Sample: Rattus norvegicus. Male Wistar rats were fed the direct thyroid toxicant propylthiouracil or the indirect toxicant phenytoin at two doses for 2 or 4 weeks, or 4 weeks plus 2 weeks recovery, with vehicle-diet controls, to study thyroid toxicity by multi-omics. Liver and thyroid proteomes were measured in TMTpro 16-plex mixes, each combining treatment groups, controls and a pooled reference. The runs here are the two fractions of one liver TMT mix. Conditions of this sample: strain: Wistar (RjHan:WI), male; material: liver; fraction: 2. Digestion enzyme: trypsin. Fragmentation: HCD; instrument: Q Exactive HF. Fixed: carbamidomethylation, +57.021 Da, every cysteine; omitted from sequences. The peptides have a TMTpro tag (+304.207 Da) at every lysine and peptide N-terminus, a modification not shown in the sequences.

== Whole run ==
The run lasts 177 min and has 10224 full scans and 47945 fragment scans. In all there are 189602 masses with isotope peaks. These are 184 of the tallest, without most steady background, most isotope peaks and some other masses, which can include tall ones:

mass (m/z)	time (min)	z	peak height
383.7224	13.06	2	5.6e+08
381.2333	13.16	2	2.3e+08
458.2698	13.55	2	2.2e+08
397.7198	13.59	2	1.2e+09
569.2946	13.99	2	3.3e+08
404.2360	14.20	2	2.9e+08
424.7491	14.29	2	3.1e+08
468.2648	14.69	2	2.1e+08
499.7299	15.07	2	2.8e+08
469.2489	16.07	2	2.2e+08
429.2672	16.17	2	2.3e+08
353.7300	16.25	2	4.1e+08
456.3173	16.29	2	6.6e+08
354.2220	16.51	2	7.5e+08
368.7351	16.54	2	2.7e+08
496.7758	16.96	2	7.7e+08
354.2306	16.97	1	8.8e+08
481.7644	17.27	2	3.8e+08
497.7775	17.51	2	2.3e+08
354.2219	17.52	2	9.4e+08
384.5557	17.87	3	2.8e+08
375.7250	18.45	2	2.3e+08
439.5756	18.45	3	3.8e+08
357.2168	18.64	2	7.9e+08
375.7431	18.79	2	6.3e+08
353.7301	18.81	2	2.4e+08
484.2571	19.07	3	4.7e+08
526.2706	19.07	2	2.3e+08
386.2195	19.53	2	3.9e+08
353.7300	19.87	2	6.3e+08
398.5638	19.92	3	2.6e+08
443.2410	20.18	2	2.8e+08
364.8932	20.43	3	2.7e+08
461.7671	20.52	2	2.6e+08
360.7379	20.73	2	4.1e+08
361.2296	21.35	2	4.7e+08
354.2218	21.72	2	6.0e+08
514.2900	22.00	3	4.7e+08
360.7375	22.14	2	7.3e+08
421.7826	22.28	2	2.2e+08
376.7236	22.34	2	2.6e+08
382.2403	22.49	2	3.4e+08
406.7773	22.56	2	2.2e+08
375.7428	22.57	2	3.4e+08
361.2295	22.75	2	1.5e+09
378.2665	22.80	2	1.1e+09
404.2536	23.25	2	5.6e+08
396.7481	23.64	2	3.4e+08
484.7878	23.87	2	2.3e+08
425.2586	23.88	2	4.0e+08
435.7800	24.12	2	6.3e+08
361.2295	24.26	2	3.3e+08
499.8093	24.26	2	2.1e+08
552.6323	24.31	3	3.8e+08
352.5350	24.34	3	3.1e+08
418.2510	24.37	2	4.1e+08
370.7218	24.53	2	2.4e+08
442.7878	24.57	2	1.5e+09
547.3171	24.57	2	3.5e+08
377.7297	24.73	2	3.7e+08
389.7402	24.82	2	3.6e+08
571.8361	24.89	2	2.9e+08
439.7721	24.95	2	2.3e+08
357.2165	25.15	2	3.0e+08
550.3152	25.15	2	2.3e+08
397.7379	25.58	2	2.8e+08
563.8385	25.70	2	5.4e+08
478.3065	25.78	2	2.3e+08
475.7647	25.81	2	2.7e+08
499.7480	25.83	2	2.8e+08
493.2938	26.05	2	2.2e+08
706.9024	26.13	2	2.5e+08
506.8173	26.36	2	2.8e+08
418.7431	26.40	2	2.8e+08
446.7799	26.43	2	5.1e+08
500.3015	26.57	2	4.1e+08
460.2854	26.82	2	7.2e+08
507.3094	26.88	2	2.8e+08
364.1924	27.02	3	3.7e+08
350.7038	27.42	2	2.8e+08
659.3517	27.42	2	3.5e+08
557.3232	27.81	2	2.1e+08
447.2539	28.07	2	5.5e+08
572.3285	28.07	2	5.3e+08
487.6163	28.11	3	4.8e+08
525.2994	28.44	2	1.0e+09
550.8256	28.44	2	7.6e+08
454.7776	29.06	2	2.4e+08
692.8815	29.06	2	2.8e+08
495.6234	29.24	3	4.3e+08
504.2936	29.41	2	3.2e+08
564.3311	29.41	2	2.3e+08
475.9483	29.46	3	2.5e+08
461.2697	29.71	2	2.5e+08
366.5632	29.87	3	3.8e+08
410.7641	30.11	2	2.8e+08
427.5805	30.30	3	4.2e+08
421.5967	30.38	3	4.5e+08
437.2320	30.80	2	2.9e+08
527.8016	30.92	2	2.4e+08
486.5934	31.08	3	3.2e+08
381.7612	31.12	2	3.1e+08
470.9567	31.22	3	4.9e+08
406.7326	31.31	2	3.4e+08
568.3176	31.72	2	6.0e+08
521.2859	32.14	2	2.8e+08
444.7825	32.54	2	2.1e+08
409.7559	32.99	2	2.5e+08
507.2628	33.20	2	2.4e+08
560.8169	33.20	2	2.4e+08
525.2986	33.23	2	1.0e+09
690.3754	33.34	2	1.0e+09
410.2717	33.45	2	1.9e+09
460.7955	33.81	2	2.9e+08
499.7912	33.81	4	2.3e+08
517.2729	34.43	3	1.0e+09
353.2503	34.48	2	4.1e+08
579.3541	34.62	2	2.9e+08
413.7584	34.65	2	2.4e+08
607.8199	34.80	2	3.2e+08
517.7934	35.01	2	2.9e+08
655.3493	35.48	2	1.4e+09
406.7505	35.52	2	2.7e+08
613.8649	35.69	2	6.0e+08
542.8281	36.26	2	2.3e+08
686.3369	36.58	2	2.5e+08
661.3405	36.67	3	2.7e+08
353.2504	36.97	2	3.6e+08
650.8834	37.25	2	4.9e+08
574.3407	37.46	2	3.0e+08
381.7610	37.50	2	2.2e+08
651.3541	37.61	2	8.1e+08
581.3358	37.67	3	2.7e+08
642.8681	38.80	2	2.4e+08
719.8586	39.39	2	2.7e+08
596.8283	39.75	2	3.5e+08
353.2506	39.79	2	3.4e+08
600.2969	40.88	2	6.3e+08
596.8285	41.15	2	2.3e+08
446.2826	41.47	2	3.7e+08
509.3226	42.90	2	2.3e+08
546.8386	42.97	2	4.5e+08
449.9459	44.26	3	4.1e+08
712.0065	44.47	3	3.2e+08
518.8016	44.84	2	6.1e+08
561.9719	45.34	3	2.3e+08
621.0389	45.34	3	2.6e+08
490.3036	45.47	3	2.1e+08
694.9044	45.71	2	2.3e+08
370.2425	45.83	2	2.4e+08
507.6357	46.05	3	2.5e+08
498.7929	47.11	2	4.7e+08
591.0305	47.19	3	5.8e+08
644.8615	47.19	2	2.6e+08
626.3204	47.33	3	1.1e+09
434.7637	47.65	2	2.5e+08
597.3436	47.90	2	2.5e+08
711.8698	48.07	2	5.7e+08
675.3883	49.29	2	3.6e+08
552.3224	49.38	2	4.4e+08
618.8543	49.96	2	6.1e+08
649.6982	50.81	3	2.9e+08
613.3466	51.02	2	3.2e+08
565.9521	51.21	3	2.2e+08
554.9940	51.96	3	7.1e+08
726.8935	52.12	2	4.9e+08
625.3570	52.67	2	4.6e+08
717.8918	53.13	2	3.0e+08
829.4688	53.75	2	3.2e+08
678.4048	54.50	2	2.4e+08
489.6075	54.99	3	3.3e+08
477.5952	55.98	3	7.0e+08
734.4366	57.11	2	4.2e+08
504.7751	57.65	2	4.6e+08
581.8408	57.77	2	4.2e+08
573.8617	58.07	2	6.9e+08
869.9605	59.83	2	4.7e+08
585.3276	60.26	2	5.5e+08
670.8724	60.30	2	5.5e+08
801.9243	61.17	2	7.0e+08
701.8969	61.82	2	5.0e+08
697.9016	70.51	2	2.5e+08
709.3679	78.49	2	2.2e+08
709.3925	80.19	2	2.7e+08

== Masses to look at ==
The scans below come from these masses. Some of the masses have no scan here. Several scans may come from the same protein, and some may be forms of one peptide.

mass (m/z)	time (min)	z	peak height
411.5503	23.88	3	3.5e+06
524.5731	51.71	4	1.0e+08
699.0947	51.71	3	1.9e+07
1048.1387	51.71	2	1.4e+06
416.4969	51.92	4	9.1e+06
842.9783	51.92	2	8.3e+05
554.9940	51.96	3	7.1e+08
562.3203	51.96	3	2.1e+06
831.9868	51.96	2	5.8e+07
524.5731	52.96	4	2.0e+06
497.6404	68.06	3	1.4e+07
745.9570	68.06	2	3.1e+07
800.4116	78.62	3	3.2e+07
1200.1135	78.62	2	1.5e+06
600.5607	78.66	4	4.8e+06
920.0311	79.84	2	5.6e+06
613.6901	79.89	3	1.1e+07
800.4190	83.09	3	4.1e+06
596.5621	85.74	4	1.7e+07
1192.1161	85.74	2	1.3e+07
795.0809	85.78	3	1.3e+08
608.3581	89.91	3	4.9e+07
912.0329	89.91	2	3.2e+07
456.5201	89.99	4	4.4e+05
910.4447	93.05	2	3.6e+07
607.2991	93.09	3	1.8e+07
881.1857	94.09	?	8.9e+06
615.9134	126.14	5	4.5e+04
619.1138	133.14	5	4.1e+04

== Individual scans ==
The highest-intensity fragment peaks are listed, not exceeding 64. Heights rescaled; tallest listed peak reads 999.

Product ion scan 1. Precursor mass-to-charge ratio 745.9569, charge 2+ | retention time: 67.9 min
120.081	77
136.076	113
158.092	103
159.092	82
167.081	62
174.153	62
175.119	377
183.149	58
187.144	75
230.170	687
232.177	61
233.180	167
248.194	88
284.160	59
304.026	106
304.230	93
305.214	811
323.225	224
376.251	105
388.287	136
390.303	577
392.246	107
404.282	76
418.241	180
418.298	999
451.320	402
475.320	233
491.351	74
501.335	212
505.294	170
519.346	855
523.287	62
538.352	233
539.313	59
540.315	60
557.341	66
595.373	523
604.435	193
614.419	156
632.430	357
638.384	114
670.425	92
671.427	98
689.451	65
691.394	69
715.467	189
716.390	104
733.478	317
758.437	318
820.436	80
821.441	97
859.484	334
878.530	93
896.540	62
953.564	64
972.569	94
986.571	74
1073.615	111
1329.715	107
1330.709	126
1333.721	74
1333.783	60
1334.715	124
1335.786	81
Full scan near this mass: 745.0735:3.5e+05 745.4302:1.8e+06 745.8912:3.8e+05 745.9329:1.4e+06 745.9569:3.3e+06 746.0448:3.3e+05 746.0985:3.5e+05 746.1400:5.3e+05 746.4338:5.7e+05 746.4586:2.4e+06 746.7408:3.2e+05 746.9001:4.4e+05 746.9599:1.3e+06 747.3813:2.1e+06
Fragment ions: {"136.076": "immonium Y", "305.214": "tag ion", "390.303": "a1", "418.298": "b1", "451.320": "y1", "491.351": "a2", "501.335": "b2-H2O", "519.346": "b2", "538.352": "y2", "595.373": "y3", "604.435": "a3", "614.419": "b3-H2O", "632.430": "b3", "715.467": "b4-H2O", "733.478": "b4", "758.437": "y4", "859.484": "y5", "878.530": "b5-H2O", "896.540": "b5", "953.564": "b6", "972.569": "y6", "1073.615": "y7"}
Best hit: LTITYGSK 0.99

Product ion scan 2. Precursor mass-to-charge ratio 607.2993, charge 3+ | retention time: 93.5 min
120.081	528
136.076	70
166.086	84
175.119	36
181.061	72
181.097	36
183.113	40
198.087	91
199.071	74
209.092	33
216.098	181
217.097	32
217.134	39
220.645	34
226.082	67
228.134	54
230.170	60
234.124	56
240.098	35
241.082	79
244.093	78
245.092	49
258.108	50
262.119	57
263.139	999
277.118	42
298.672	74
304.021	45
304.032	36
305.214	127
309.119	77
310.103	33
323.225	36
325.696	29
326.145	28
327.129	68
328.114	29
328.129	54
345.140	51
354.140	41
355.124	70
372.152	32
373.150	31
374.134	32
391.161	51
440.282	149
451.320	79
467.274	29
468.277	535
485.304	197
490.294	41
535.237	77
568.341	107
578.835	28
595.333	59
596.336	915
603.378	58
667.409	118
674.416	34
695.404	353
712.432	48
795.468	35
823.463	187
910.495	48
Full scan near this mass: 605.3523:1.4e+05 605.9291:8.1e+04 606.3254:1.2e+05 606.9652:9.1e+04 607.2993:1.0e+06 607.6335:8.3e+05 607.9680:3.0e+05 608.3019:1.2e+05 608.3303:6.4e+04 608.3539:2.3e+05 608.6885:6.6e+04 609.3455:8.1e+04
Fragment ions: {"120.081": "immonium F", "136.076": "immonium Y", "166.086": "y1", "198.087": "internal-QS-H2O", "216.098": "internal-QS", "226.082": "internal-EN-H2O", "228.134": "internal-QV", "234.124": "internal-NF-CO", "240.098": "internal-QE-H2O", "244.093": "internal-EN", "258.108": "internal-QE", "262.119": "internal-NF", "263.139": "y2", "277.118": "internal-FE", "305.214": "tag ion", "327.129": "internal-SQE-H2O", "345.140": "internal-SQE", "354.140": "internal-QEN-H2O", "372.152": "internal-QEN", "373.150": "internal-ENF-H2O", "391.161": "internal-ENF", "440.282": "a1", "468.277": "b1", "568.341": "a2", "596.336": "b2", "667.409": "a3", "695.404": "b3", "795.468": "a4", "823.463": "b4", "910.495": "b5"}
Best hit: YQVQSQENFEPF 0.99

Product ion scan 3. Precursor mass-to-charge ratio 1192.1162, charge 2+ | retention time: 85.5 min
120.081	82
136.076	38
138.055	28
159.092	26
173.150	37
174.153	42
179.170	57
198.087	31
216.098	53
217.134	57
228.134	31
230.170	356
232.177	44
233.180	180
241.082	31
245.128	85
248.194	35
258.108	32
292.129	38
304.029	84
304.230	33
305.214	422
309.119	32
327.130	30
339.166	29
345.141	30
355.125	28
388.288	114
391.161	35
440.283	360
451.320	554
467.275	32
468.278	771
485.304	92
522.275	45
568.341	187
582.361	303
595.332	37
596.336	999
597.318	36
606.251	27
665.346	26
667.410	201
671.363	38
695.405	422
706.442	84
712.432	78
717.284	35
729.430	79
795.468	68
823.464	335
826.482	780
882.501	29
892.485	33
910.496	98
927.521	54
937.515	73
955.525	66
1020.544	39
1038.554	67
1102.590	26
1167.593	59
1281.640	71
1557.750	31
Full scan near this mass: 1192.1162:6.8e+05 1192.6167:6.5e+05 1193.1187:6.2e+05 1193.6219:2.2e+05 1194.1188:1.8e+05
Against scan 2, the neutral mass is about 563.34 Da heavier. Shared peaks include scan 2's b1, b2, b3, b4 and b5. Moved by the same mass: scan 2's y1 to 729.430 (y3 here), y2 to 826.482 (y4 here).
Fragment ions: {"120.081": "immonium F", "136.076": "immonium Y", "198.087": "internal-QS-H2O", "216.098": "internal-QS", "217.134": "internal-PF-CO", "228.134": "internal-QV", "245.128": "internal-PF", "258.108": "internal-QE", "305.214": "tag ion", "327.130": "internal-SQE-H2O", "345.141": "internal-SQE", "391.161": "internal-ENF", "440.283": "a1", "451.320": "y1", "468.278": "b1", "568.341": "a2", "582.361": "y2", "596.336": "b2", "667.410": "a3", "695.405": "b3", "729.430": "y3", "795.468": "a4", "823.464": "b4", "826.482": "y4", "882.501": "a5", "892.485": "b5-H2O", "910.496": "b5", "937.515": "y5-H2O", "955.525": "y5", "1020.544": "b6-H2O", "1038.554": "b6", "1102.590": "y6", "1167.593": "b7", "1281.640": "b8", "1557.750": "b10"}
Best hit: YQVQSQENFEPFMK 0.99

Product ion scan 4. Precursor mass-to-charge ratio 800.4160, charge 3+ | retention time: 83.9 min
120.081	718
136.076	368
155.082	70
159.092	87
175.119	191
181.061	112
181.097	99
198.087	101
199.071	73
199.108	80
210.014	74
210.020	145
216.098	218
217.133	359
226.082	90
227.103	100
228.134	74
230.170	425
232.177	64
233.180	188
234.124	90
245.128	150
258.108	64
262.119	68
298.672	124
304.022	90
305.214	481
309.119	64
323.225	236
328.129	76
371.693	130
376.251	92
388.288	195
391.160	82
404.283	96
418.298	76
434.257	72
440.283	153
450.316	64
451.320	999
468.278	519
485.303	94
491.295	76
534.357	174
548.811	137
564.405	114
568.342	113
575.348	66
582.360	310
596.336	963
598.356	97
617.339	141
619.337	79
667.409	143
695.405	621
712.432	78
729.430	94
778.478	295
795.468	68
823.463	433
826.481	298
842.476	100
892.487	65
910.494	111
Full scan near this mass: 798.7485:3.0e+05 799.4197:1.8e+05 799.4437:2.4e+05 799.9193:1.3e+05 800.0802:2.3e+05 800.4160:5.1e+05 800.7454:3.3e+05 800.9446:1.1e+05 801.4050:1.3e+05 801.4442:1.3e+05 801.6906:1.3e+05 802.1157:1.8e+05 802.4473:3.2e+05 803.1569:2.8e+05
Compared with scan 3, the neutral mass is about 16.01 Da heavier. Shared peaks include scan 3's b1, b2, b3, b4, b5 and y1. Moved by the same mass: scan 3's y2 to 598.356, y4 to 842.476.
Fragment ions: {"120.081": "immonium F", "136.076": "immonium Y", "198.087": "internal-QS-H2O", "199.108": "internal-EP-CO", "216.098": "internal-QS", "217.133": "internal-PF-CO", "227.103": "internal-EP", "228.134": "internal-QV", "234.124": "internal-NF-CO", "245.128": "internal-PF", "258.108": "internal-QE", "262.119": "internal-NF", "305.214": "tag ion", "391.160": "internal-ENF", "440.283": "a1", "451.320": "y1", "468.278": "b1", "534.357": "y2-CH4SO", "568.342": "a2", "596.336": "b2", "598.356": "y2", "667.409": "a3", "695.405": "b3", "778.478": "y4-CH4SO", "795.468": "a4", "823.463": "b4", "842.476": "y4", "892.487": "b5-H2O", "910.494": "b5"}
Best hit: YQVQSQENFEPFM(ox)K 0.85

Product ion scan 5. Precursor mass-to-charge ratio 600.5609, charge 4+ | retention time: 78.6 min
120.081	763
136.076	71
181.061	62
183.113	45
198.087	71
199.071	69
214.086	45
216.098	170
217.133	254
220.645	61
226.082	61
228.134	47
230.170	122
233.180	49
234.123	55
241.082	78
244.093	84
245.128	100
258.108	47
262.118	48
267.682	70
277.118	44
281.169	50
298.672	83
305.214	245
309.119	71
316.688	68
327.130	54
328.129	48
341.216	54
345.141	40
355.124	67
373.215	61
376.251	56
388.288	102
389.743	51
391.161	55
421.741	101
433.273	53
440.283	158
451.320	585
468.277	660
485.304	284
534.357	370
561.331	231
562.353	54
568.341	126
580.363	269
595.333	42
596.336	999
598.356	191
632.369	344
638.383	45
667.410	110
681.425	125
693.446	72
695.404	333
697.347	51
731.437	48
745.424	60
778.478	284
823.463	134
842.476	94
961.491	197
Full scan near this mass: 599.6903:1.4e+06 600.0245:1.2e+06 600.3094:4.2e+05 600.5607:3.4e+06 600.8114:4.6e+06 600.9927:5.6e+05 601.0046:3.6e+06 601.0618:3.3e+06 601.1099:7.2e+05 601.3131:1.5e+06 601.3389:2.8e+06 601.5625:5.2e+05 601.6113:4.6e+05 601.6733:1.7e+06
The same neutral mass as scan 4, in a different charge state, but 5 min earlier. Shared peaks include scan 4's b1, b2, b3, b4, y1, y2 and y4.
Fragment ions: {"120.081": "immonium F", "136.076": "immonium Y", "198.087": "internal-QS-H2O", "216.098": "internal-QS", "217.133": "internal-PF-CO", "226.082": "internal-EN-H2O", "228.134": "internal-QV", "234.123": "internal-NF-CO", "244.093": "internal-EN", "245.128": "internal-PF", "258.108": "internal-QE", "262.118": "internal-NF", "277.118": "internal-FE", "305.214": "tag ion", "327.130": "internal-SQE-H2O", "341.216": "y3-CH4SO 2+", "345.141": "internal-SQE", "373.215": "y3 2+", "389.743": "y4-CH4SO 2+", "391.161": "internal-ENF", "421.741": "y4 2+", "440.283": "a1", "451.320": "y1", "468.277": "b1", "534.357": "y2-CH4SO", "568.341": "a2", "596.336": "b2", "598.356": "y2", "667.410": "a3", "681.425": "y3-CH4SO", "695.404": "b3", "745.424": "y3", "778.478": "y4-CH4SO", "823.463": "b4", "842.476": "y4"}
Best hit: YQVQSQENFEPFM(ox)K 0.99

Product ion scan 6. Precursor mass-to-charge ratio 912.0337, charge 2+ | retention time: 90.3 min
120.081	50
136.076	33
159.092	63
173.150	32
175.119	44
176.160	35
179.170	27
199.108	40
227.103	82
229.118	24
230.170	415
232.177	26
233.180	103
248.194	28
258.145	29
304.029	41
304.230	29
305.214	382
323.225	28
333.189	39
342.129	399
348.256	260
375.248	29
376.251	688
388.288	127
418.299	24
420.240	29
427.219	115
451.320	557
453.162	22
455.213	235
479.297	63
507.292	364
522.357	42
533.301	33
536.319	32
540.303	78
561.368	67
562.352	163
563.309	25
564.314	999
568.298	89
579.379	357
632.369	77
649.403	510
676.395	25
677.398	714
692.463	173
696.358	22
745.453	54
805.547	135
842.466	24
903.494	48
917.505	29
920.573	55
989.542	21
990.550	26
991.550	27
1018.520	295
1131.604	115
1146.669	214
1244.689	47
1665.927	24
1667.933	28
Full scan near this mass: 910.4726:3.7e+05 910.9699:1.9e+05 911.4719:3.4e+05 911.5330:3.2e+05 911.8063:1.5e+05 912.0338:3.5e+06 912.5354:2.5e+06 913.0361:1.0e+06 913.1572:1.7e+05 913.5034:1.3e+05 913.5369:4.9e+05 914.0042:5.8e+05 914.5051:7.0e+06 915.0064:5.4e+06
Fragment ions: {"199.108": "internal-PE-CO", "227.103": "internal-PE", "229.118": "internal-DL", "305.214": "tag ion", "342.129": "internal-PED", "348.256": "a1", "376.251": "b1", "451.320": "y1", "455.213": "internal-LPED", "479.297": "a2", "507.292": "b2", "536.319": "a3", "561.368": "y2-H2O", "562.352": "y2-NH3", "564.314": "b3", "568.298": "internal-PEDLI", "579.379": "y2", "649.403": "a4", "677.398": "b4", "692.463": "y3", "696.358": "internal-PEDLIQ", "805.547": "y4", "903.494": "b6", "920.573": "y5", "1018.520": "b7", "1131.604": "b8", "1146.669": "y7", "1244.689": "b9"}
Best hit: AMGLPEDLIQK 0.99

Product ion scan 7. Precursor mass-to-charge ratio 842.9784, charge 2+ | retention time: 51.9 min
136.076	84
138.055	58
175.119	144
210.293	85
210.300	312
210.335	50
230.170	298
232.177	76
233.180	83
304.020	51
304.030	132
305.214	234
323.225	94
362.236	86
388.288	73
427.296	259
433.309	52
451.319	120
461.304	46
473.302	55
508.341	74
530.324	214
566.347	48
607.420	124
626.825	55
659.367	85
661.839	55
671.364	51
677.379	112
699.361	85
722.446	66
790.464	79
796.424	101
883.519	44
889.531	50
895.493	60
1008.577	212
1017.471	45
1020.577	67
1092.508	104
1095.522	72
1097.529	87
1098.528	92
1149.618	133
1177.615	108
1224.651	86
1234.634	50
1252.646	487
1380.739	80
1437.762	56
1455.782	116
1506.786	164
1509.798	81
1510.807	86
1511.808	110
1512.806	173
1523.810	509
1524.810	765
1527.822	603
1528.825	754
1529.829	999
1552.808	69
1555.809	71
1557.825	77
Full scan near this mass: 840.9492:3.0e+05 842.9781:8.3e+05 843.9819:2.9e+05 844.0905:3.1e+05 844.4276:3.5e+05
Fragment ions: {"305.214": "tag ion", "362.236": "b1", "433.309": "a2", "451.319": "y1", "461.304": "b2", "508.341": "y2", "530.324": "b3-H2O", "659.367": "y3", "677.379": "b4", "790.464": "b5", "796.424": "y4", "889.531": "b6", "895.493": "y5", "1008.577": "y6", "1149.618": "a8", "1177.615": "b8", "1224.651": "y8", "1234.634": "b9"}
Best hit: GVSEIVHEGK + a sodium ion in place of a proton (+21.982 Da) (site open) 0.90

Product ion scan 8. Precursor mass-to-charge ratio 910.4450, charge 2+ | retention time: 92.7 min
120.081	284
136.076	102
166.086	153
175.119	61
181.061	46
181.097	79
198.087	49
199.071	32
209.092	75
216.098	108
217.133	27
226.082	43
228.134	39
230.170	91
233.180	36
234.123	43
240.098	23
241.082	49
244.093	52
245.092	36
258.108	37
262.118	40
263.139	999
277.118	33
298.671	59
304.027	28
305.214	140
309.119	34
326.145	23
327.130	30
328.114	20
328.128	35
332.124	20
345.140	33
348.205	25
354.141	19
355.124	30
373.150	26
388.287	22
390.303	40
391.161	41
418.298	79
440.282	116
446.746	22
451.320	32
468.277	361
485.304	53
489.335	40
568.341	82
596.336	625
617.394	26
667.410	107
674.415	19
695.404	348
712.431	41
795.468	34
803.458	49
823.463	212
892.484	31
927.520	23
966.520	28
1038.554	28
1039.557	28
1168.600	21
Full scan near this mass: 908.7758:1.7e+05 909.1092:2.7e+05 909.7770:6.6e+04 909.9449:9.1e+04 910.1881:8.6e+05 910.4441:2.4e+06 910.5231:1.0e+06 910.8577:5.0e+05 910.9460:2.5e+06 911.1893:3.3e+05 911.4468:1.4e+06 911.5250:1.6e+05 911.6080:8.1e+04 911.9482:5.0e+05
The same neutral mass as scan 2, at another charge. Recurring here: that scan's b1, b2, b3, b4, y1 and y2.
Fragment ions: {"120.081": "immonium F", "136.076": "immonium Y", "166.086": "y1", "198.087": "internal-QS-H2O", "216.098": "internal-QS", "226.082": "internal-EN-H2O", "228.134": "internal-QV", "234.123": "internal-NF-CO", "240.098": "internal-QE-H2O", "244.093": "internal-EN", "258.108": "internal-QE", "262.118": "internal-NF", "263.139": "y2", "277.118": "internal-FE", "305.214": "tag ion", "327.130": "internal-SQE-H2O", "345.140": "internal-SQE", "373.150": "internal-ENF-H2O", "391.161": "internal-ENF", "440.282": "a1", "468.277": "b1", "568.341": "a2", "596.336": "b2", "667.410": "a3", "695.404": "b3", "795.468": "a4", "823.463": "b4", "892.484": "b5-H2O", "1038.554": "b6", "1039.557": "b6 M+1"}
Best hit: YQVQSQENFEPF 0.99

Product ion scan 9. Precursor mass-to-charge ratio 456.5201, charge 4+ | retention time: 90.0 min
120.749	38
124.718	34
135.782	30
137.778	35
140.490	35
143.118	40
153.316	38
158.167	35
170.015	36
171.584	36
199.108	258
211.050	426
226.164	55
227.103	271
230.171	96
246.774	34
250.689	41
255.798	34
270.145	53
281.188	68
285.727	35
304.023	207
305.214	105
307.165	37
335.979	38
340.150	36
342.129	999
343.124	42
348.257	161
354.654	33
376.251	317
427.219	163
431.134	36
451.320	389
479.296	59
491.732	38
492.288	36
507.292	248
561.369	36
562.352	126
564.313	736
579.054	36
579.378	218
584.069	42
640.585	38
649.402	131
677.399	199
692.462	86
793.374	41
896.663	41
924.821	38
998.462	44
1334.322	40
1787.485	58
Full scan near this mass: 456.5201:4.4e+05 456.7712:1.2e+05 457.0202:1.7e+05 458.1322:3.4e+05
Same neutral mass as scan 6, at another charge and at about the same time. The peaks in common include that scan's b1, b2, b3, b4, y1, y2 and y3.
Fragment ions: {"226.164": "y1 2+", "305.214": "tag ion", "342.129": "internal-PED", "348.257": "a1", "376.251": "b1", "451.320": "y1", "479.296": "a2", "507.292": "b2", "561.369": "y2-H2O", "562.352": "y2-NH3", "564.313": "b3", "579.378": "y2", "649.402": "a4", "677.399": "b4", "692.462": "y3"}
Best hit: AMGLPEDLIQK 0.99

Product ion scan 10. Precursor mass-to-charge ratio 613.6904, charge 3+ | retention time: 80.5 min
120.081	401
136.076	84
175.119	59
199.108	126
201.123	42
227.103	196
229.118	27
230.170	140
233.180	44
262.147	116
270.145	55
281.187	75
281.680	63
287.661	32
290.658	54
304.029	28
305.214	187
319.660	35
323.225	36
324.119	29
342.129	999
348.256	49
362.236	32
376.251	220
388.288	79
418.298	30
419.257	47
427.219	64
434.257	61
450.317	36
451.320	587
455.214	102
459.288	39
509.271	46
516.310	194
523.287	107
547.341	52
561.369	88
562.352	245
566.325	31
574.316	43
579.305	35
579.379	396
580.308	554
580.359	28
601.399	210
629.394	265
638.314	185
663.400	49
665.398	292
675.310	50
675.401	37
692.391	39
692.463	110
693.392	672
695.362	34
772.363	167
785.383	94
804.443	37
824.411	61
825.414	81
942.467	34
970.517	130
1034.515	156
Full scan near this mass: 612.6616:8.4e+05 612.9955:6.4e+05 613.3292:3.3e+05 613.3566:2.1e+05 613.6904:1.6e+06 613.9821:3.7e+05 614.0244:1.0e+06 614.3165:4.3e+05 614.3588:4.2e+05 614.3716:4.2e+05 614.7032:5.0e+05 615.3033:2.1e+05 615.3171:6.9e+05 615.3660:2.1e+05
Against scan 6, the neutral mass is about 16.00 Da heavier. The peaks in common include scan 6's b1, y1, y2 and y3. Moved by the same mass: that scan's b2 to 523.287, b3 to 580.308, b4 to 693.392, b7 to 1034.515.
Fragment ions: {"281.680": "y2-NH3 2+", "305.214": "tag ion", "324.119": "internal-PED-H2O", "342.129": "internal-PED", "348.256": "a1", "376.251": "b1", "451.320": "y1", "455.214": "internal-LPED", "459.288": "b2-CH4SO", "516.310": "y6-H2O 2+", "523.287": "b2", "561.369": "y2-H2O", "562.352": "y2-NH3", "579.379": "y2", "580.308": "b3", "629.394": "b4-CH4SO", "665.398": "a4", "692.463": "y3", "693.392": "b4", "970.517": "b7-CH4SO", "1034.515": "b7"}
Best hit: AM(ox)GLPEDLIQK 0.99

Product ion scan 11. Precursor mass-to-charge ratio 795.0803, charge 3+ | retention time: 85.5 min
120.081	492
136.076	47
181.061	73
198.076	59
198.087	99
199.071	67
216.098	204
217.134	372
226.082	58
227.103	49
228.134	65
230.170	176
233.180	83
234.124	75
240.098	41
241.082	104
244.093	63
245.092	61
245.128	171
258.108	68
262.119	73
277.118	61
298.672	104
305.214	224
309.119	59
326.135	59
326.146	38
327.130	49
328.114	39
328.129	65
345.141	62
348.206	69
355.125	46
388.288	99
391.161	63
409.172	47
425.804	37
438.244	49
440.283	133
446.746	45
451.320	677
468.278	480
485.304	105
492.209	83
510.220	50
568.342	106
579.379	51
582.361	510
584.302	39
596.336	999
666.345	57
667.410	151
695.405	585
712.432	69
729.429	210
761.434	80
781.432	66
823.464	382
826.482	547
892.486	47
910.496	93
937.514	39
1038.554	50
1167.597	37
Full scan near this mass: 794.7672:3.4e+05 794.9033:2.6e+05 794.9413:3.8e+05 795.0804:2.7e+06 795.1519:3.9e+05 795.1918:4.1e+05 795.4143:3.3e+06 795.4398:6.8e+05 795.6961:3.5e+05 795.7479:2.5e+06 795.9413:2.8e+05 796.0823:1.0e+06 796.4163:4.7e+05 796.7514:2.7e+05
Same neutral mass as scan 3, in a different charge state and at about the same time. The peaks in common include that scan's b4, b5, b6, b7, y1, y2, y3 and y4.
Fragment ions: {"120.081": "immonium F", "136.076": "immonium Y", "198.087": "internal-QS-H2O", "216.098": "internal-QS", "217.134": "internal-PF-CO", "226.082": "internal-EN-H2O", "227.103": "internal-EP", "228.134": "internal-QV", "234.124": "internal-NF-CO", "240.098": "internal-QE-H2O", "244.093": "internal-EN", "245.128": "internal-PF", "258.108": "internal-QE", "262.119": "internal-NF", "277.118": "internal-FE", "305.214": "tag ion", "327.130": "internal-SQE-H2O", "345.141": "internal-SQE", "391.161": "internal-ENF", "440.283": "a1", "451.320": "y1", "468.278": "b1", "568.342": "a2", "582.361": "y2", "596.336": "b2", "667.410": "a3", "695.405": "b3", "729.429": "y3", "823.464": "b4", "826.482": "y4", "892.486": "b5-H2O", "910.496": "b5", "937.514": "y5-H2O", "1038.554": "b6", "1167.597": "b7"}
Best hit: YQVQSQENFEPFMK 0.99

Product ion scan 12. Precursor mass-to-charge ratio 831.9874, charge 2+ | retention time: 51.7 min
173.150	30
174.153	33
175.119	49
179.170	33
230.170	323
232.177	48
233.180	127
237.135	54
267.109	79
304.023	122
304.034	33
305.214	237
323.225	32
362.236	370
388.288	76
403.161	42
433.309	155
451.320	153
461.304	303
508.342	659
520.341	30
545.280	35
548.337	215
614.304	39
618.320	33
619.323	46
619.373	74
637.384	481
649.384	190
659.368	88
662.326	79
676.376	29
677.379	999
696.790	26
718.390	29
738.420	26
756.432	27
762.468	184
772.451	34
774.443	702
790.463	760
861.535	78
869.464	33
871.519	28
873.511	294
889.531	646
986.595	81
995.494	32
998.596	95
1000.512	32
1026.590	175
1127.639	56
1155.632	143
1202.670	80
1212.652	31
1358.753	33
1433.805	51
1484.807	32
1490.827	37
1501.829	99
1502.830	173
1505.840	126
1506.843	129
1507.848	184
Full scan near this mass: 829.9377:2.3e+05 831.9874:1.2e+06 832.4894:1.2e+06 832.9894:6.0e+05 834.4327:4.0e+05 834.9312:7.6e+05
Against scan 7, this peptide measures about 21.98 Da lighter. Recurring here: that scan's b1, b2, b4, b5, b6, y1 and y2. Shifted by that mass: scan 7's b8 to 1155.632, b9 to 1212.652, y3 to 637.384, y4 to 774.443, y5 to 873.511.
Fragment ions: {"237.135": "internal-VH", "267.109": "internal-HE", "305.214": "tag ion", "362.236": "b1", "433.309": "a2", "451.320": "y1", "461.304": "b2", "508.342": "y2", "520.341": "a3", "548.337": "b3", "619.373": "y3-H2O", "637.384": "y3", "649.384": "a4", "659.368": "b4-H2O", "677.379": "b4", "756.432": "y4-H2O", "762.468": "a5", "772.451": "b5-H2O", "774.443": "y4", "790.463": "b5", "861.535": "a6", "871.519": "b6-H2O", "873.511": "y5", "889.531": "b6", "986.595": "y6", "998.596": "a7", "1026.590": "b7", "1127.639": "a8", "1155.632": "b8", "1202.670": "y8", "1212.652": "b9"}
Best hit: GVSEIVHEGK 0.99

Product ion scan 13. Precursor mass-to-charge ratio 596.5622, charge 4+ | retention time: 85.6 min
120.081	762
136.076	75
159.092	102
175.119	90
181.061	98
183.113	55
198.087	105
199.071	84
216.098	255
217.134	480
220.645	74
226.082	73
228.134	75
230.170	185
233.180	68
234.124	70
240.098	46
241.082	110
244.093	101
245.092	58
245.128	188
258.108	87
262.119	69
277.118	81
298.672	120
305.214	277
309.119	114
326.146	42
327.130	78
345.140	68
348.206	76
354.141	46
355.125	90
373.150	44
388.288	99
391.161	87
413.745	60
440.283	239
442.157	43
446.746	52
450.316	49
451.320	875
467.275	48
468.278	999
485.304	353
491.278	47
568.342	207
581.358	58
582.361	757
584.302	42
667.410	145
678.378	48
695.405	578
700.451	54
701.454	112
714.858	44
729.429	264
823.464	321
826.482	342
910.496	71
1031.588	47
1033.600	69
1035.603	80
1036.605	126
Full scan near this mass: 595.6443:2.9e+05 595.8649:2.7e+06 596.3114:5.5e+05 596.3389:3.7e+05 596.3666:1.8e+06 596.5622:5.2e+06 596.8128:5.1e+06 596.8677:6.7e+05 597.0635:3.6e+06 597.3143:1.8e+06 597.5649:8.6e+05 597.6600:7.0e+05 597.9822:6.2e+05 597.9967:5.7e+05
The same neutral mass as scan 11, at another charge and at about the same time. Recurring here: that scan's b1, b3, b4, b5, y1, y2, y3 and y4.
Fragment ions: {"120.081": "immonium F", "136.076": "immonium Y", "198.087": "internal-QS-H2O", "216.098": "internal-QS", "217.134": "internal-PF-CO", "226.082": "internal-EN-H2O", "228.134": "internal-QV", "234.124": "internal-NF-CO", "240.098": "internal-QE-H2O", "244.093": "internal-EN", "245.128": "internal-PF", "258.108": "internal-QE", "262.119": "internal-NF", "277.118": "internal-FE", "305.214": "tag ion", "327.130": "internal-SQE-H2O", "345.140": "internal-SQE", "373.150": "internal-ENF-H2O", "391.161": "internal-ENF", "413.745": "y4 2+", "440.283": "a1", "451.320": "y1", "468.278": "b1", "568.342": "a2", "582.361": "y2", "667.410": "a3", "678.378": "b3-NH3", "695.405": "b3", "729.429": "y3", "823.464": "b4", "826.482": "y4", "910.496": "b5"}
Best hit: YQVQSQENFEPFMK 0.99

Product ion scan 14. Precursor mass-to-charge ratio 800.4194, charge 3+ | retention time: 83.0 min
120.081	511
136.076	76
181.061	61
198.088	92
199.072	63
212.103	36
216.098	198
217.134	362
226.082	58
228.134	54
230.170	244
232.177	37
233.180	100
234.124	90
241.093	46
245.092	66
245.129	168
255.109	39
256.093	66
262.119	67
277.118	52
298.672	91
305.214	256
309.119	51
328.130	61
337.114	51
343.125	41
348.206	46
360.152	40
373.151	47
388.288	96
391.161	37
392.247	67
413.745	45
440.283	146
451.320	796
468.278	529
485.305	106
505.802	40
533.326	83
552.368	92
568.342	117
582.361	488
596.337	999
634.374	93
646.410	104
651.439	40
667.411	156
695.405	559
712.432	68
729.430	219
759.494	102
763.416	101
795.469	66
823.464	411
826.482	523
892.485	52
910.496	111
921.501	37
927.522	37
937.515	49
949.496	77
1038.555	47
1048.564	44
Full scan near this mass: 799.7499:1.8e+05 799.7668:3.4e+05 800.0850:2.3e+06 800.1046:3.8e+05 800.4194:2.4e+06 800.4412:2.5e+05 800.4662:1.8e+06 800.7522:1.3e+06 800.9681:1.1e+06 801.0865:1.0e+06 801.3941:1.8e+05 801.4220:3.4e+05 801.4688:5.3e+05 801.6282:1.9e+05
Same precursor as scan 4. A modification may sit on another residue here, which would move the fragments between the two sites. Shared peaks include that scan's b1, b2, b3, b4, b5 and y1.
Fragment ions: {"120.081": "immonium F", "136.076": "immonium Y", "198.088": "internal-QS-H2O", "216.098": "internal-QS", "228.134": "internal-QV", "234.124": "internal-NF-CO", "262.119": "internal-NF", "277.118": "internal-FE", "305.214": "tag ion", "373.151": "internal-ENF-H2O", "391.161": "internal-ENF", "440.283": "a1", "451.320": "y1", "468.278": "b1", "568.342": "a2", "582.361": "y2", "596.337": "b2", "667.411": "a3", "695.405": "b3", "729.430": "y3", "795.469": "a4", "823.464": "b4", "892.485": "b5-H2O", "910.496": "b5", "1038.555": "b6"}
Best hit: YQVQSQENFEP(ox)FMK 0.85

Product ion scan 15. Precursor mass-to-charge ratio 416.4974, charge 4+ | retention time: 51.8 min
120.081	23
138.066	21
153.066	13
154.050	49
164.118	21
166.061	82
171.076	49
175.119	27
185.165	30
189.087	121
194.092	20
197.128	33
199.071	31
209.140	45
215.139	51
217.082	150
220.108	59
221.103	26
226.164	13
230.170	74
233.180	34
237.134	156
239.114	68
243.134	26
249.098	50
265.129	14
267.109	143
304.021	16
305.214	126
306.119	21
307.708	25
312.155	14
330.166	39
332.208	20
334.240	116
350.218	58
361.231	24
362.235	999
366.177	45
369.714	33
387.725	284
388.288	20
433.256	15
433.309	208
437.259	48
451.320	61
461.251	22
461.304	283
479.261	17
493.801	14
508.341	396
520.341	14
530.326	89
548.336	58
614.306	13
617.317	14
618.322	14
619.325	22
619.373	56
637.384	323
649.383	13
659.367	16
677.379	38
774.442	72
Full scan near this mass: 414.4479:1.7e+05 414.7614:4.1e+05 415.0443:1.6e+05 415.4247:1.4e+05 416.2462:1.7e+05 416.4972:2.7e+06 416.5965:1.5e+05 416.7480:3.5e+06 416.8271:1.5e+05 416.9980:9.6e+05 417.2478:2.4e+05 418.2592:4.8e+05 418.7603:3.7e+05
Same neutral mass as scan 12, in a different charge state and at about the same time. The peaks in common include that scan's b1, b2, b3, b4, y1, y2, y3 and y4.
Fragment ions: {"189.087": "internal-SE-CO", "199.071": "internal-SE-H2O", "209.140": "internal-VH-CO", "215.139": "internal-EI-CO", "217.082": "internal-SE", "226.164": "y1 2+", "237.134": "internal-VH", "239.114": "internal-HE-CO", "243.134": "internal-EI", "249.098": "internal-HE-H2O", "267.109": "internal-HE", "305.214": "tag ion", "312.155": "internal-SEI-H2O", "330.166": "internal-SEI", "334.240": "a1", "350.218": "internal-IVH", "362.235": "b1", "366.177": "internal-VHE", "387.725": "y4 2+", "433.309": "a2", "437.259": "y5 2+", "451.320": "y1", "461.304": "b2", "479.261": "internal-EIVH", "493.801": "y6 2+", "508.341": "y2", "520.341": "a3", "530.326": "b3-H2O", "548.336": "b3", "619.373": "y3-H2O", "637.384": "y3", "649.383": "a4", "659.367": "b4-H2O", "677.379": "b4", "774.442": "y4"}
Best hit: GVSEIVHEGK 0.99

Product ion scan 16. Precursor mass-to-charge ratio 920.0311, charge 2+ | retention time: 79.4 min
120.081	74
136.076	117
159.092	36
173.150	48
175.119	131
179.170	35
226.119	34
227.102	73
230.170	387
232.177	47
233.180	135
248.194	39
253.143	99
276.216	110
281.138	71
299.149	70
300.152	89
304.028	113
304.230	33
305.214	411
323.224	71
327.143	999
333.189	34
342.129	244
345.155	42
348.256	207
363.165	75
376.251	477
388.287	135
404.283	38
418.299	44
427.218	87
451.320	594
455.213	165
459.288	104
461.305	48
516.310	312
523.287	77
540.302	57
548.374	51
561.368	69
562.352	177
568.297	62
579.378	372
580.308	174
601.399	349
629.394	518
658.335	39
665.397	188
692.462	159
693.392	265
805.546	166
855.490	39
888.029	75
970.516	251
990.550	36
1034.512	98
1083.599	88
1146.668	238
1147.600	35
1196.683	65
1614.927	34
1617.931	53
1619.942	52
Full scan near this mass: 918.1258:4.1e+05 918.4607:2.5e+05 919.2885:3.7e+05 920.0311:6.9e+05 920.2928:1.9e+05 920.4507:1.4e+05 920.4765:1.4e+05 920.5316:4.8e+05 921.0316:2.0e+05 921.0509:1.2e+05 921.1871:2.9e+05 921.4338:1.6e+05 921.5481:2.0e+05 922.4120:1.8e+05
The same neutral mass as scan 10, in a different charge state. Shared peaks include scan 10's b1, b2, b3, b4, b7, y1, y2 and y3.
Fragment ions: {"305.214": "tag ion", "342.129": "internal-PED", "348.256": "a1", "376.251": "b1", "451.320": "y1", "455.213": "internal-LPED", "459.288": "b2-CH4SO", "516.310": "y6-H2O 2+", "523.287": "b2", "561.368": "y2-H2O", "562.352": "y2-NH3", "568.297": "internal-PEDLI", "579.378": "y2", "580.308": "b3", "629.394": "b4-CH4SO", "665.397": "a4", "692.462": "y3", "693.392": "b4", "805.546": "y4", "855.490": "b6-CH4SO", "888.029": "p-CH4SO 2+", "970.516": "b7-CH4SO", "1034.512": "b7", "1083.599": "b8-CH4SO", "1146.668": "y7", "1147.600": "b8", "1196.683": "b9-CH4SO"}
Best hit: AM(ox)GLPEDLIQK 0.99

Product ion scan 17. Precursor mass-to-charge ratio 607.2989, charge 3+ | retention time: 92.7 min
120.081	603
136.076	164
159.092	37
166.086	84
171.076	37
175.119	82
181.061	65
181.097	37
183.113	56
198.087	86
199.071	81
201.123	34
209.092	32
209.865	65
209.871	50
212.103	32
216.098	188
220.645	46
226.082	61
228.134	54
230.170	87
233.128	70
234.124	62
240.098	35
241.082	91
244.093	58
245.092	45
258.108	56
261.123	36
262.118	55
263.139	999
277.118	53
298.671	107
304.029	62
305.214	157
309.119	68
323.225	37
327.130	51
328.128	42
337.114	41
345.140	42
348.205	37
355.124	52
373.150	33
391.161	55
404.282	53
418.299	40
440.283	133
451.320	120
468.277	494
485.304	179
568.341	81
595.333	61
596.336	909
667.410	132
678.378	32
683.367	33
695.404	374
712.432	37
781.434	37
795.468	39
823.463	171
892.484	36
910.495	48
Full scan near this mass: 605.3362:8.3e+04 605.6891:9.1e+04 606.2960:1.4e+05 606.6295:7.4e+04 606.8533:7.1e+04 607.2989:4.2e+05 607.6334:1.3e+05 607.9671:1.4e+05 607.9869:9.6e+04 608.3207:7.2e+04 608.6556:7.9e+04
The same neutral mass as scan 8, in a different charge state and at about the same time. Shared peaks include scan 8's b1, b2, b3, b4, y1 and y2.
Fragment ions: {"120.081": "immonium F", "136.076": "immonium Y", "166.086": "y1", "198.087": "internal-QS-H2O", "216.098": "internal-QS", "226.082": "internal-EN-H2O", "228.134": "internal-QV", "234.124": "internal-NF-CO", "240.098": "internal-QE-H2O", "244.093": "internal-EN", "258.108": "internal-QE", "262.118": "internal-NF", "263.139": "y2", "277.118": "internal-FE", "305.214": "tag ion", "327.130": "internal-SQE-H2O", "345.140": "internal-SQE", "373.150": "internal-ENF-H2O", "391.161": "internal-ENF", "440.283": "a1", "468.277": "b1", "568.341": "a2", "596.336": "b2", "667.410": "a3", "678.378": "b3-NH3", "695.404": "b3", "795.468": "a4", "823.463": "b4", "892.484": "b5-H2O", "910.495": "b5"}
Best hit: YQVQSQENFEPF 0.99

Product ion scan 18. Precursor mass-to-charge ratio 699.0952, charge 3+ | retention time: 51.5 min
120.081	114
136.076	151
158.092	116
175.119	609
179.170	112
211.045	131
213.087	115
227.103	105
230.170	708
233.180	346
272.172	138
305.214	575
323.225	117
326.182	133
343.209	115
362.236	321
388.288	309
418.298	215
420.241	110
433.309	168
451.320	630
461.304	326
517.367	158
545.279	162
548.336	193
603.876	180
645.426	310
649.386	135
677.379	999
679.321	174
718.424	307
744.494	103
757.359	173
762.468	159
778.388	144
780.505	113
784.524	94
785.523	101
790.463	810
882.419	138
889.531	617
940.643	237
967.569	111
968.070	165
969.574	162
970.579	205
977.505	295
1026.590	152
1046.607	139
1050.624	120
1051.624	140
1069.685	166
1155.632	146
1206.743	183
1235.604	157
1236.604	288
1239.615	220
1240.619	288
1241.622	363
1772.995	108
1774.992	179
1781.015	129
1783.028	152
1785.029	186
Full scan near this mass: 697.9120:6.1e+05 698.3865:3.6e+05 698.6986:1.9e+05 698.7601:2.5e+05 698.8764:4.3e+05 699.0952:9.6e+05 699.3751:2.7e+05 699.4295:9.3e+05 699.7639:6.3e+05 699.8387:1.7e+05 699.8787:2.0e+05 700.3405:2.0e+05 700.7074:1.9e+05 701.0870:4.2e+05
Compared with scan 15, this peptide measures about 432.30 Da heavier. Recurring here: scan 15's b1, b2, b3, b4 and y1. Shifted by that mass, divided by the ion's charge: scan 15's y2 to 940.643 (y3 here), y3 to 1069.685 (y4 here), y4 to 1206.743 (y5 here), y4 2+ to 603.876 (y5 2+ here).
Fragment ions: {"305.214": "tag ion", "362.236": "b1", "433.309": "a2", "451.320": "y1", "461.304": "b2", "548.336": "b3", "603.876": "y5 2+", "649.386": "a4", "677.379": "b4", "762.468": "a5", "790.463": "b5", "889.531": "b6", "940.643": "y3", "1026.590": "b7", "1069.685": "y4", "1155.632": "b8", "1206.743": "y5"}
Best hit: GVSEIVHEGKK 0.99

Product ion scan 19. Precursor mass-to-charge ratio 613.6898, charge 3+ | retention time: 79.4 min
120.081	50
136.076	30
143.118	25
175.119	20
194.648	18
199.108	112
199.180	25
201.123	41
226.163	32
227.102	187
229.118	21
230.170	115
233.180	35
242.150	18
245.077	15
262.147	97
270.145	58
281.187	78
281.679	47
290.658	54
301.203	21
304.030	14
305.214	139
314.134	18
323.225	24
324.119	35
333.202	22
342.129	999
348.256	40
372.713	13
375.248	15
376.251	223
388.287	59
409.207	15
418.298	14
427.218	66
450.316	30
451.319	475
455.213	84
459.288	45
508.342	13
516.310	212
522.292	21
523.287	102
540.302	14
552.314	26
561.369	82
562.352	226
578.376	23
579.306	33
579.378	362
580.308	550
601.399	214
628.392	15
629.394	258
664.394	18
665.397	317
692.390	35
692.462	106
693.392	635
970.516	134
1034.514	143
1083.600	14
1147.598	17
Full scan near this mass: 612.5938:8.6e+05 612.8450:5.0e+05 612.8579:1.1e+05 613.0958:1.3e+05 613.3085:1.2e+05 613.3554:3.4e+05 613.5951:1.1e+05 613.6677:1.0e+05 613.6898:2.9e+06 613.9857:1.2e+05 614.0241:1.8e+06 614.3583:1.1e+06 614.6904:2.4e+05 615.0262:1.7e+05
Same neutral mass as scan 16, at another charge and at about the same time. Shared peaks include scan 16's b2, b3, b4, b7, b8, y1, y2 and y3.
Fragment ions: {"199.108": "internal-PE-CO", "201.123": "internal-DL-CO", "226.163": "y1 2+", "227.102": "internal-PE", "229.118": "internal-DL", "242.150": "internal-IQ", "245.077": "internal-ED", "281.679": "y2-NH3 2+", "305.214": "tag ion", "324.119": "internal-PED-H2O", "342.129": "internal-PED", "348.256": "a1", "376.251": "b1", "451.319": "y1", "455.213": "internal-LPED", "459.288": "b2-CH4SO", "516.310": "y6-H2O 2+", "523.287": "b2", "552.314": "a3", "561.369": "y2-H2O", "562.352": "y2-NH3", "579.378": "y2", "580.308": "b3", "629.394": "b4-CH4SO", "665.397": "a4", "692.462": "y3", "693.392": "b4", "970.516": "b7-CH4SO", "1034.514": "b7", "1083.600": "b8-CH4SO", "1147.598": "b8"}
Best hit: AM(ox)GLPEDLIQK 0.99

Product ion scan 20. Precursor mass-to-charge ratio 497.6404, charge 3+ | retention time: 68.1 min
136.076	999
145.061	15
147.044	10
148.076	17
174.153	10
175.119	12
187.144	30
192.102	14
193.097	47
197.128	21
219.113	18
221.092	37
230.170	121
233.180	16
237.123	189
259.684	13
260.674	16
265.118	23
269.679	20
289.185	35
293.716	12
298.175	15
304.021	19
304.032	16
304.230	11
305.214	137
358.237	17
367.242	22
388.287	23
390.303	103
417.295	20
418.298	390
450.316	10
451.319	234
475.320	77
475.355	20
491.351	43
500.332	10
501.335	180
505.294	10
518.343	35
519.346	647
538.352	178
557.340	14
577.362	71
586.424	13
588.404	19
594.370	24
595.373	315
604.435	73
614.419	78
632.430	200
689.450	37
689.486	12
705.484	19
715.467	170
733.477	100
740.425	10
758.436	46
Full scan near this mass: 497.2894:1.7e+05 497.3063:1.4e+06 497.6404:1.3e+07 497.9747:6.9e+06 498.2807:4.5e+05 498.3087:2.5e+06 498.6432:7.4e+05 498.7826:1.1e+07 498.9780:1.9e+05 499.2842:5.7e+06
The same neutral mass as scan 1, in a different charge state and at about the same time. Shared peaks include scan 1's b1, b2, b3, b4, y1, y2, y3 and y4.
Fragment ions: {"136.076": "immonium Y", "145.061": "internal-GS", "193.097": "internal-YG-CO", "221.092": "internal-YG", "237.123": "internal-TY-CO", "260.674": "y2-H2O 2+", "265.118": "internal-TY", "269.679": "y2 2+", "289.185": "y3-H2O 2+", "305.214": "tag ion", "390.303": "a1", "418.298": "b1", "451.319": "y1", "491.351": "a2", "501.335": "b2-H2O", "519.346": "b2", "538.352": "y2", "577.362": "y3-H2O", "595.373": "y3", "604.435": "a3", "614.419": "b3-H2O", "632.430": "b3", "705.484": "a4", "715.467": "b4-H2O", "733.477": "b4", "740.425": "y4-H2O", "758.436": "y4"}
Best hit: LTITYGSK 0.99

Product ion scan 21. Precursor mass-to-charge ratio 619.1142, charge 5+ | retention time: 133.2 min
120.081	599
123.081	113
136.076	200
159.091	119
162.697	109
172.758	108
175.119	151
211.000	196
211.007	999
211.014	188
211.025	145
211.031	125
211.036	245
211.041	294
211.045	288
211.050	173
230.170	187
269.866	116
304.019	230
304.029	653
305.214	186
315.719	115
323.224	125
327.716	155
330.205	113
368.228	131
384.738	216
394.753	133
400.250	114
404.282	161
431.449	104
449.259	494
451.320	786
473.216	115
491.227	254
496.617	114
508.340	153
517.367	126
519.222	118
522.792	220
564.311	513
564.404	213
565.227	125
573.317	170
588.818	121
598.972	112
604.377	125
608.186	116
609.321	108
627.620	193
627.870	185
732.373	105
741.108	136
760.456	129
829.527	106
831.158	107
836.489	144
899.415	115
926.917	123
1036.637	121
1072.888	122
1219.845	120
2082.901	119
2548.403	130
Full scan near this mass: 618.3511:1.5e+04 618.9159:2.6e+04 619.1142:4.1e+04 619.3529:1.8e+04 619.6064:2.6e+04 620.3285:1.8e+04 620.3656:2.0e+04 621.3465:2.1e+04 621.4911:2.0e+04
Fragment ions: {"120.081": "immonium F", "305.214": "tag ion", "327.716": "b3 2+", "384.738": "b4 2+", "404.282": "b1", "449.259": "b5 2+", "451.320": "y1", "517.367": "b2", "522.792": "b6 2+", "564.311": "b7-H2O 2+", "573.317": "b7 2+"}
Best hit: VIHNEFTLGEECELETM(ox)TGEK selected as M+1 0.80

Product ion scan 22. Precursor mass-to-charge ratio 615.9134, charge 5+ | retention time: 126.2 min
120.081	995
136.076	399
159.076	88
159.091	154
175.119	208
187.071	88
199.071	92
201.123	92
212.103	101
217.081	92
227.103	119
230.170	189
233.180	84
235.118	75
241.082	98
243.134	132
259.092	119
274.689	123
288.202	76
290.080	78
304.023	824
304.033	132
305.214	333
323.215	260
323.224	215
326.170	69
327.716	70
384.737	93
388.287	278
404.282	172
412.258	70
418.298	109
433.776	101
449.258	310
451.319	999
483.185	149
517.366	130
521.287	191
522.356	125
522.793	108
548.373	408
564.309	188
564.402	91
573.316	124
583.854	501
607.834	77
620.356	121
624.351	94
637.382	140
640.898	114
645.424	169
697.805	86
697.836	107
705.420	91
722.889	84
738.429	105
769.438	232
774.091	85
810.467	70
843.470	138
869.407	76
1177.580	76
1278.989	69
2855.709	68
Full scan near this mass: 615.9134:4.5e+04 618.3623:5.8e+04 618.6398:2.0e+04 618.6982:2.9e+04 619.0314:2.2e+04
Fragment ions: {"120.081": "immonium F", "305.214": "tag ion", "327.716": "b3 2+", "384.737": "b4 2+", "404.282": "b1", "449.258": "b5 2+", "451.319": "y1", "517.366": "b2", "522.793": "b6 2+", "564.309": "b7-H2O 2+", "573.316": "b7 2+", "620.356": "y3-NH3", "637.382": "y3", "722.889": "b10 2+", "738.429": "y4"}
Best hit: VIHNEFTLGEECELETMTGEK selected as M+1 0.99

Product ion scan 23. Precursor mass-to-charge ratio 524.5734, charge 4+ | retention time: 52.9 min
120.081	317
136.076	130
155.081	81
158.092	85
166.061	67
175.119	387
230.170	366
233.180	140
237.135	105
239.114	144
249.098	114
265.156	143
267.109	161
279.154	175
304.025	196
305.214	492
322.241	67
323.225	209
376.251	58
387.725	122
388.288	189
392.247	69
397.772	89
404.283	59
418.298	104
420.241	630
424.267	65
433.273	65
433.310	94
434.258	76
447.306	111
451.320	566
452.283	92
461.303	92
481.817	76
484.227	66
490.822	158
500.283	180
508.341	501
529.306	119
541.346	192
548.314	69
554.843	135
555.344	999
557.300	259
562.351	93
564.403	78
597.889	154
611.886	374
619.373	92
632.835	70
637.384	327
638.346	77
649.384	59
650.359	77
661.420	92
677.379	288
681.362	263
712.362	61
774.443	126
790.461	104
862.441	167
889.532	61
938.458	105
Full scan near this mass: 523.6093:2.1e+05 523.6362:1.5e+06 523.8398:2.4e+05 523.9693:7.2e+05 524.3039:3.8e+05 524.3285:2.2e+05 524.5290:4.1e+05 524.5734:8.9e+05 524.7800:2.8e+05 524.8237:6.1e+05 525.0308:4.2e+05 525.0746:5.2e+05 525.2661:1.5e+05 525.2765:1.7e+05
Relative to scan 15, this peptide measures about 432.30 Da heavier. Recurring here: that scan's y1, y2, y3, y4 and y4 2+.
Fragment ions: {"305.214": "tag ion", "387.725": "y4 2+", "397.772": "b2 2+", "433.310": "y1-H2O", "447.306": "b3 2+", "451.320": "y1", "481.817": "b4-H2O 2+", "490.822": "b4 2+", "508.341": "y2", "555.344": "b5 2+", "611.886": "b6 2+", "619.373": "y3-H2O", "637.384": "y3", "661.420": "b7 2+", "774.443": "y4"}
Best hit: KGVSEIVHEGK 0.99

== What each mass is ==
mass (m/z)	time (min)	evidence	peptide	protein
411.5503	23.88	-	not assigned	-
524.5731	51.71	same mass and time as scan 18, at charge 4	GVSEIVHEGKK	Fabp1
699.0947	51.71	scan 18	GVSEIVHEGKK	Fabp1
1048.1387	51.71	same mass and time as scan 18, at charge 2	GVSEIVHEGKK	Fabp1
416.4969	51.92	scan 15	GVSEIVHEGK	Fabp1
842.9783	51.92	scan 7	GVSEIVHEGK + a sodium ion in place of a proton (+21.982 Da) (site open)	Fabp1
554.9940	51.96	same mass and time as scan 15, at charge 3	GVSEIVHEGK	Fabp1
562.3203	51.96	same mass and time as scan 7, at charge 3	GVSEIVHEGK with a sodium ion in place of a proton (+21.982 Da); the site is not settled	Fabp1
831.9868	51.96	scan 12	GVSEIVHEGK	Fabp1
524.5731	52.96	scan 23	KGVSEIVHEGK	Fabp1
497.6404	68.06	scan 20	LTITYGSK	Fabp1
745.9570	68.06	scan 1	LTITYGSK	Fabp1
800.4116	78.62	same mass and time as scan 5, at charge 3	YQVQSQENFEPFM(ox)K	Fabp1
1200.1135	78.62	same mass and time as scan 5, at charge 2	YQVQSQENFEPFM(ox)K	Fabp1
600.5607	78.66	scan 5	YQVQSQENFEPFM(ox)K	Fabp1
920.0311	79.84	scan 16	AM(ox)GLPEDLIQK	Fabp1
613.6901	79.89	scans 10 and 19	AM(ox)GLPEDLIQK	Fabp1
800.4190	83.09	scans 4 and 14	YQVQSQENFEPFM(ox)K	Fabp1
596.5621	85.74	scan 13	YQVQSQENFEPFMK	Fabp1
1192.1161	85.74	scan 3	YQVQSQENFEPFMK	Fabp1
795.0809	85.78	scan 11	YQVQSQENFEPFMK	Fabp1
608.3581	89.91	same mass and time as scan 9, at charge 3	AMGLPEDLIQK	Fabp1
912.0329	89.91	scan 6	AMGLPEDLIQK	Fabp1
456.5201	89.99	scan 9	AMGLPEDLIQK	Fabp1
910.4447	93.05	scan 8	YQVQSQENFEPF	Fabp1
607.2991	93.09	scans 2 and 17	YQVQSQENFEPF	Fabp1
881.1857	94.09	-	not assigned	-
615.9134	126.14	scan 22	VIHNEFTLGEECELETMTGEK selected as M+1	Fabp1
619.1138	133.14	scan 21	VIHNEFTLGEECELETM(ox)TGEK selected as M+1 (uncertain)	Fabp1, if the peptide is right

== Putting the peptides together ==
- Scans 1, 2, 3, 4, 5, 6, 7, 8, 9, 10, 11, 12, 13, 14, 15, 16, 17, 18, 19, 20, 22 and 23: 8 peptides of Fatty acid-binding protein, liver (Fabp1, P02692). These scans cover residues 7-31, 36-47 and 50-78 of its 127 residues. Scan 21 may belong here too.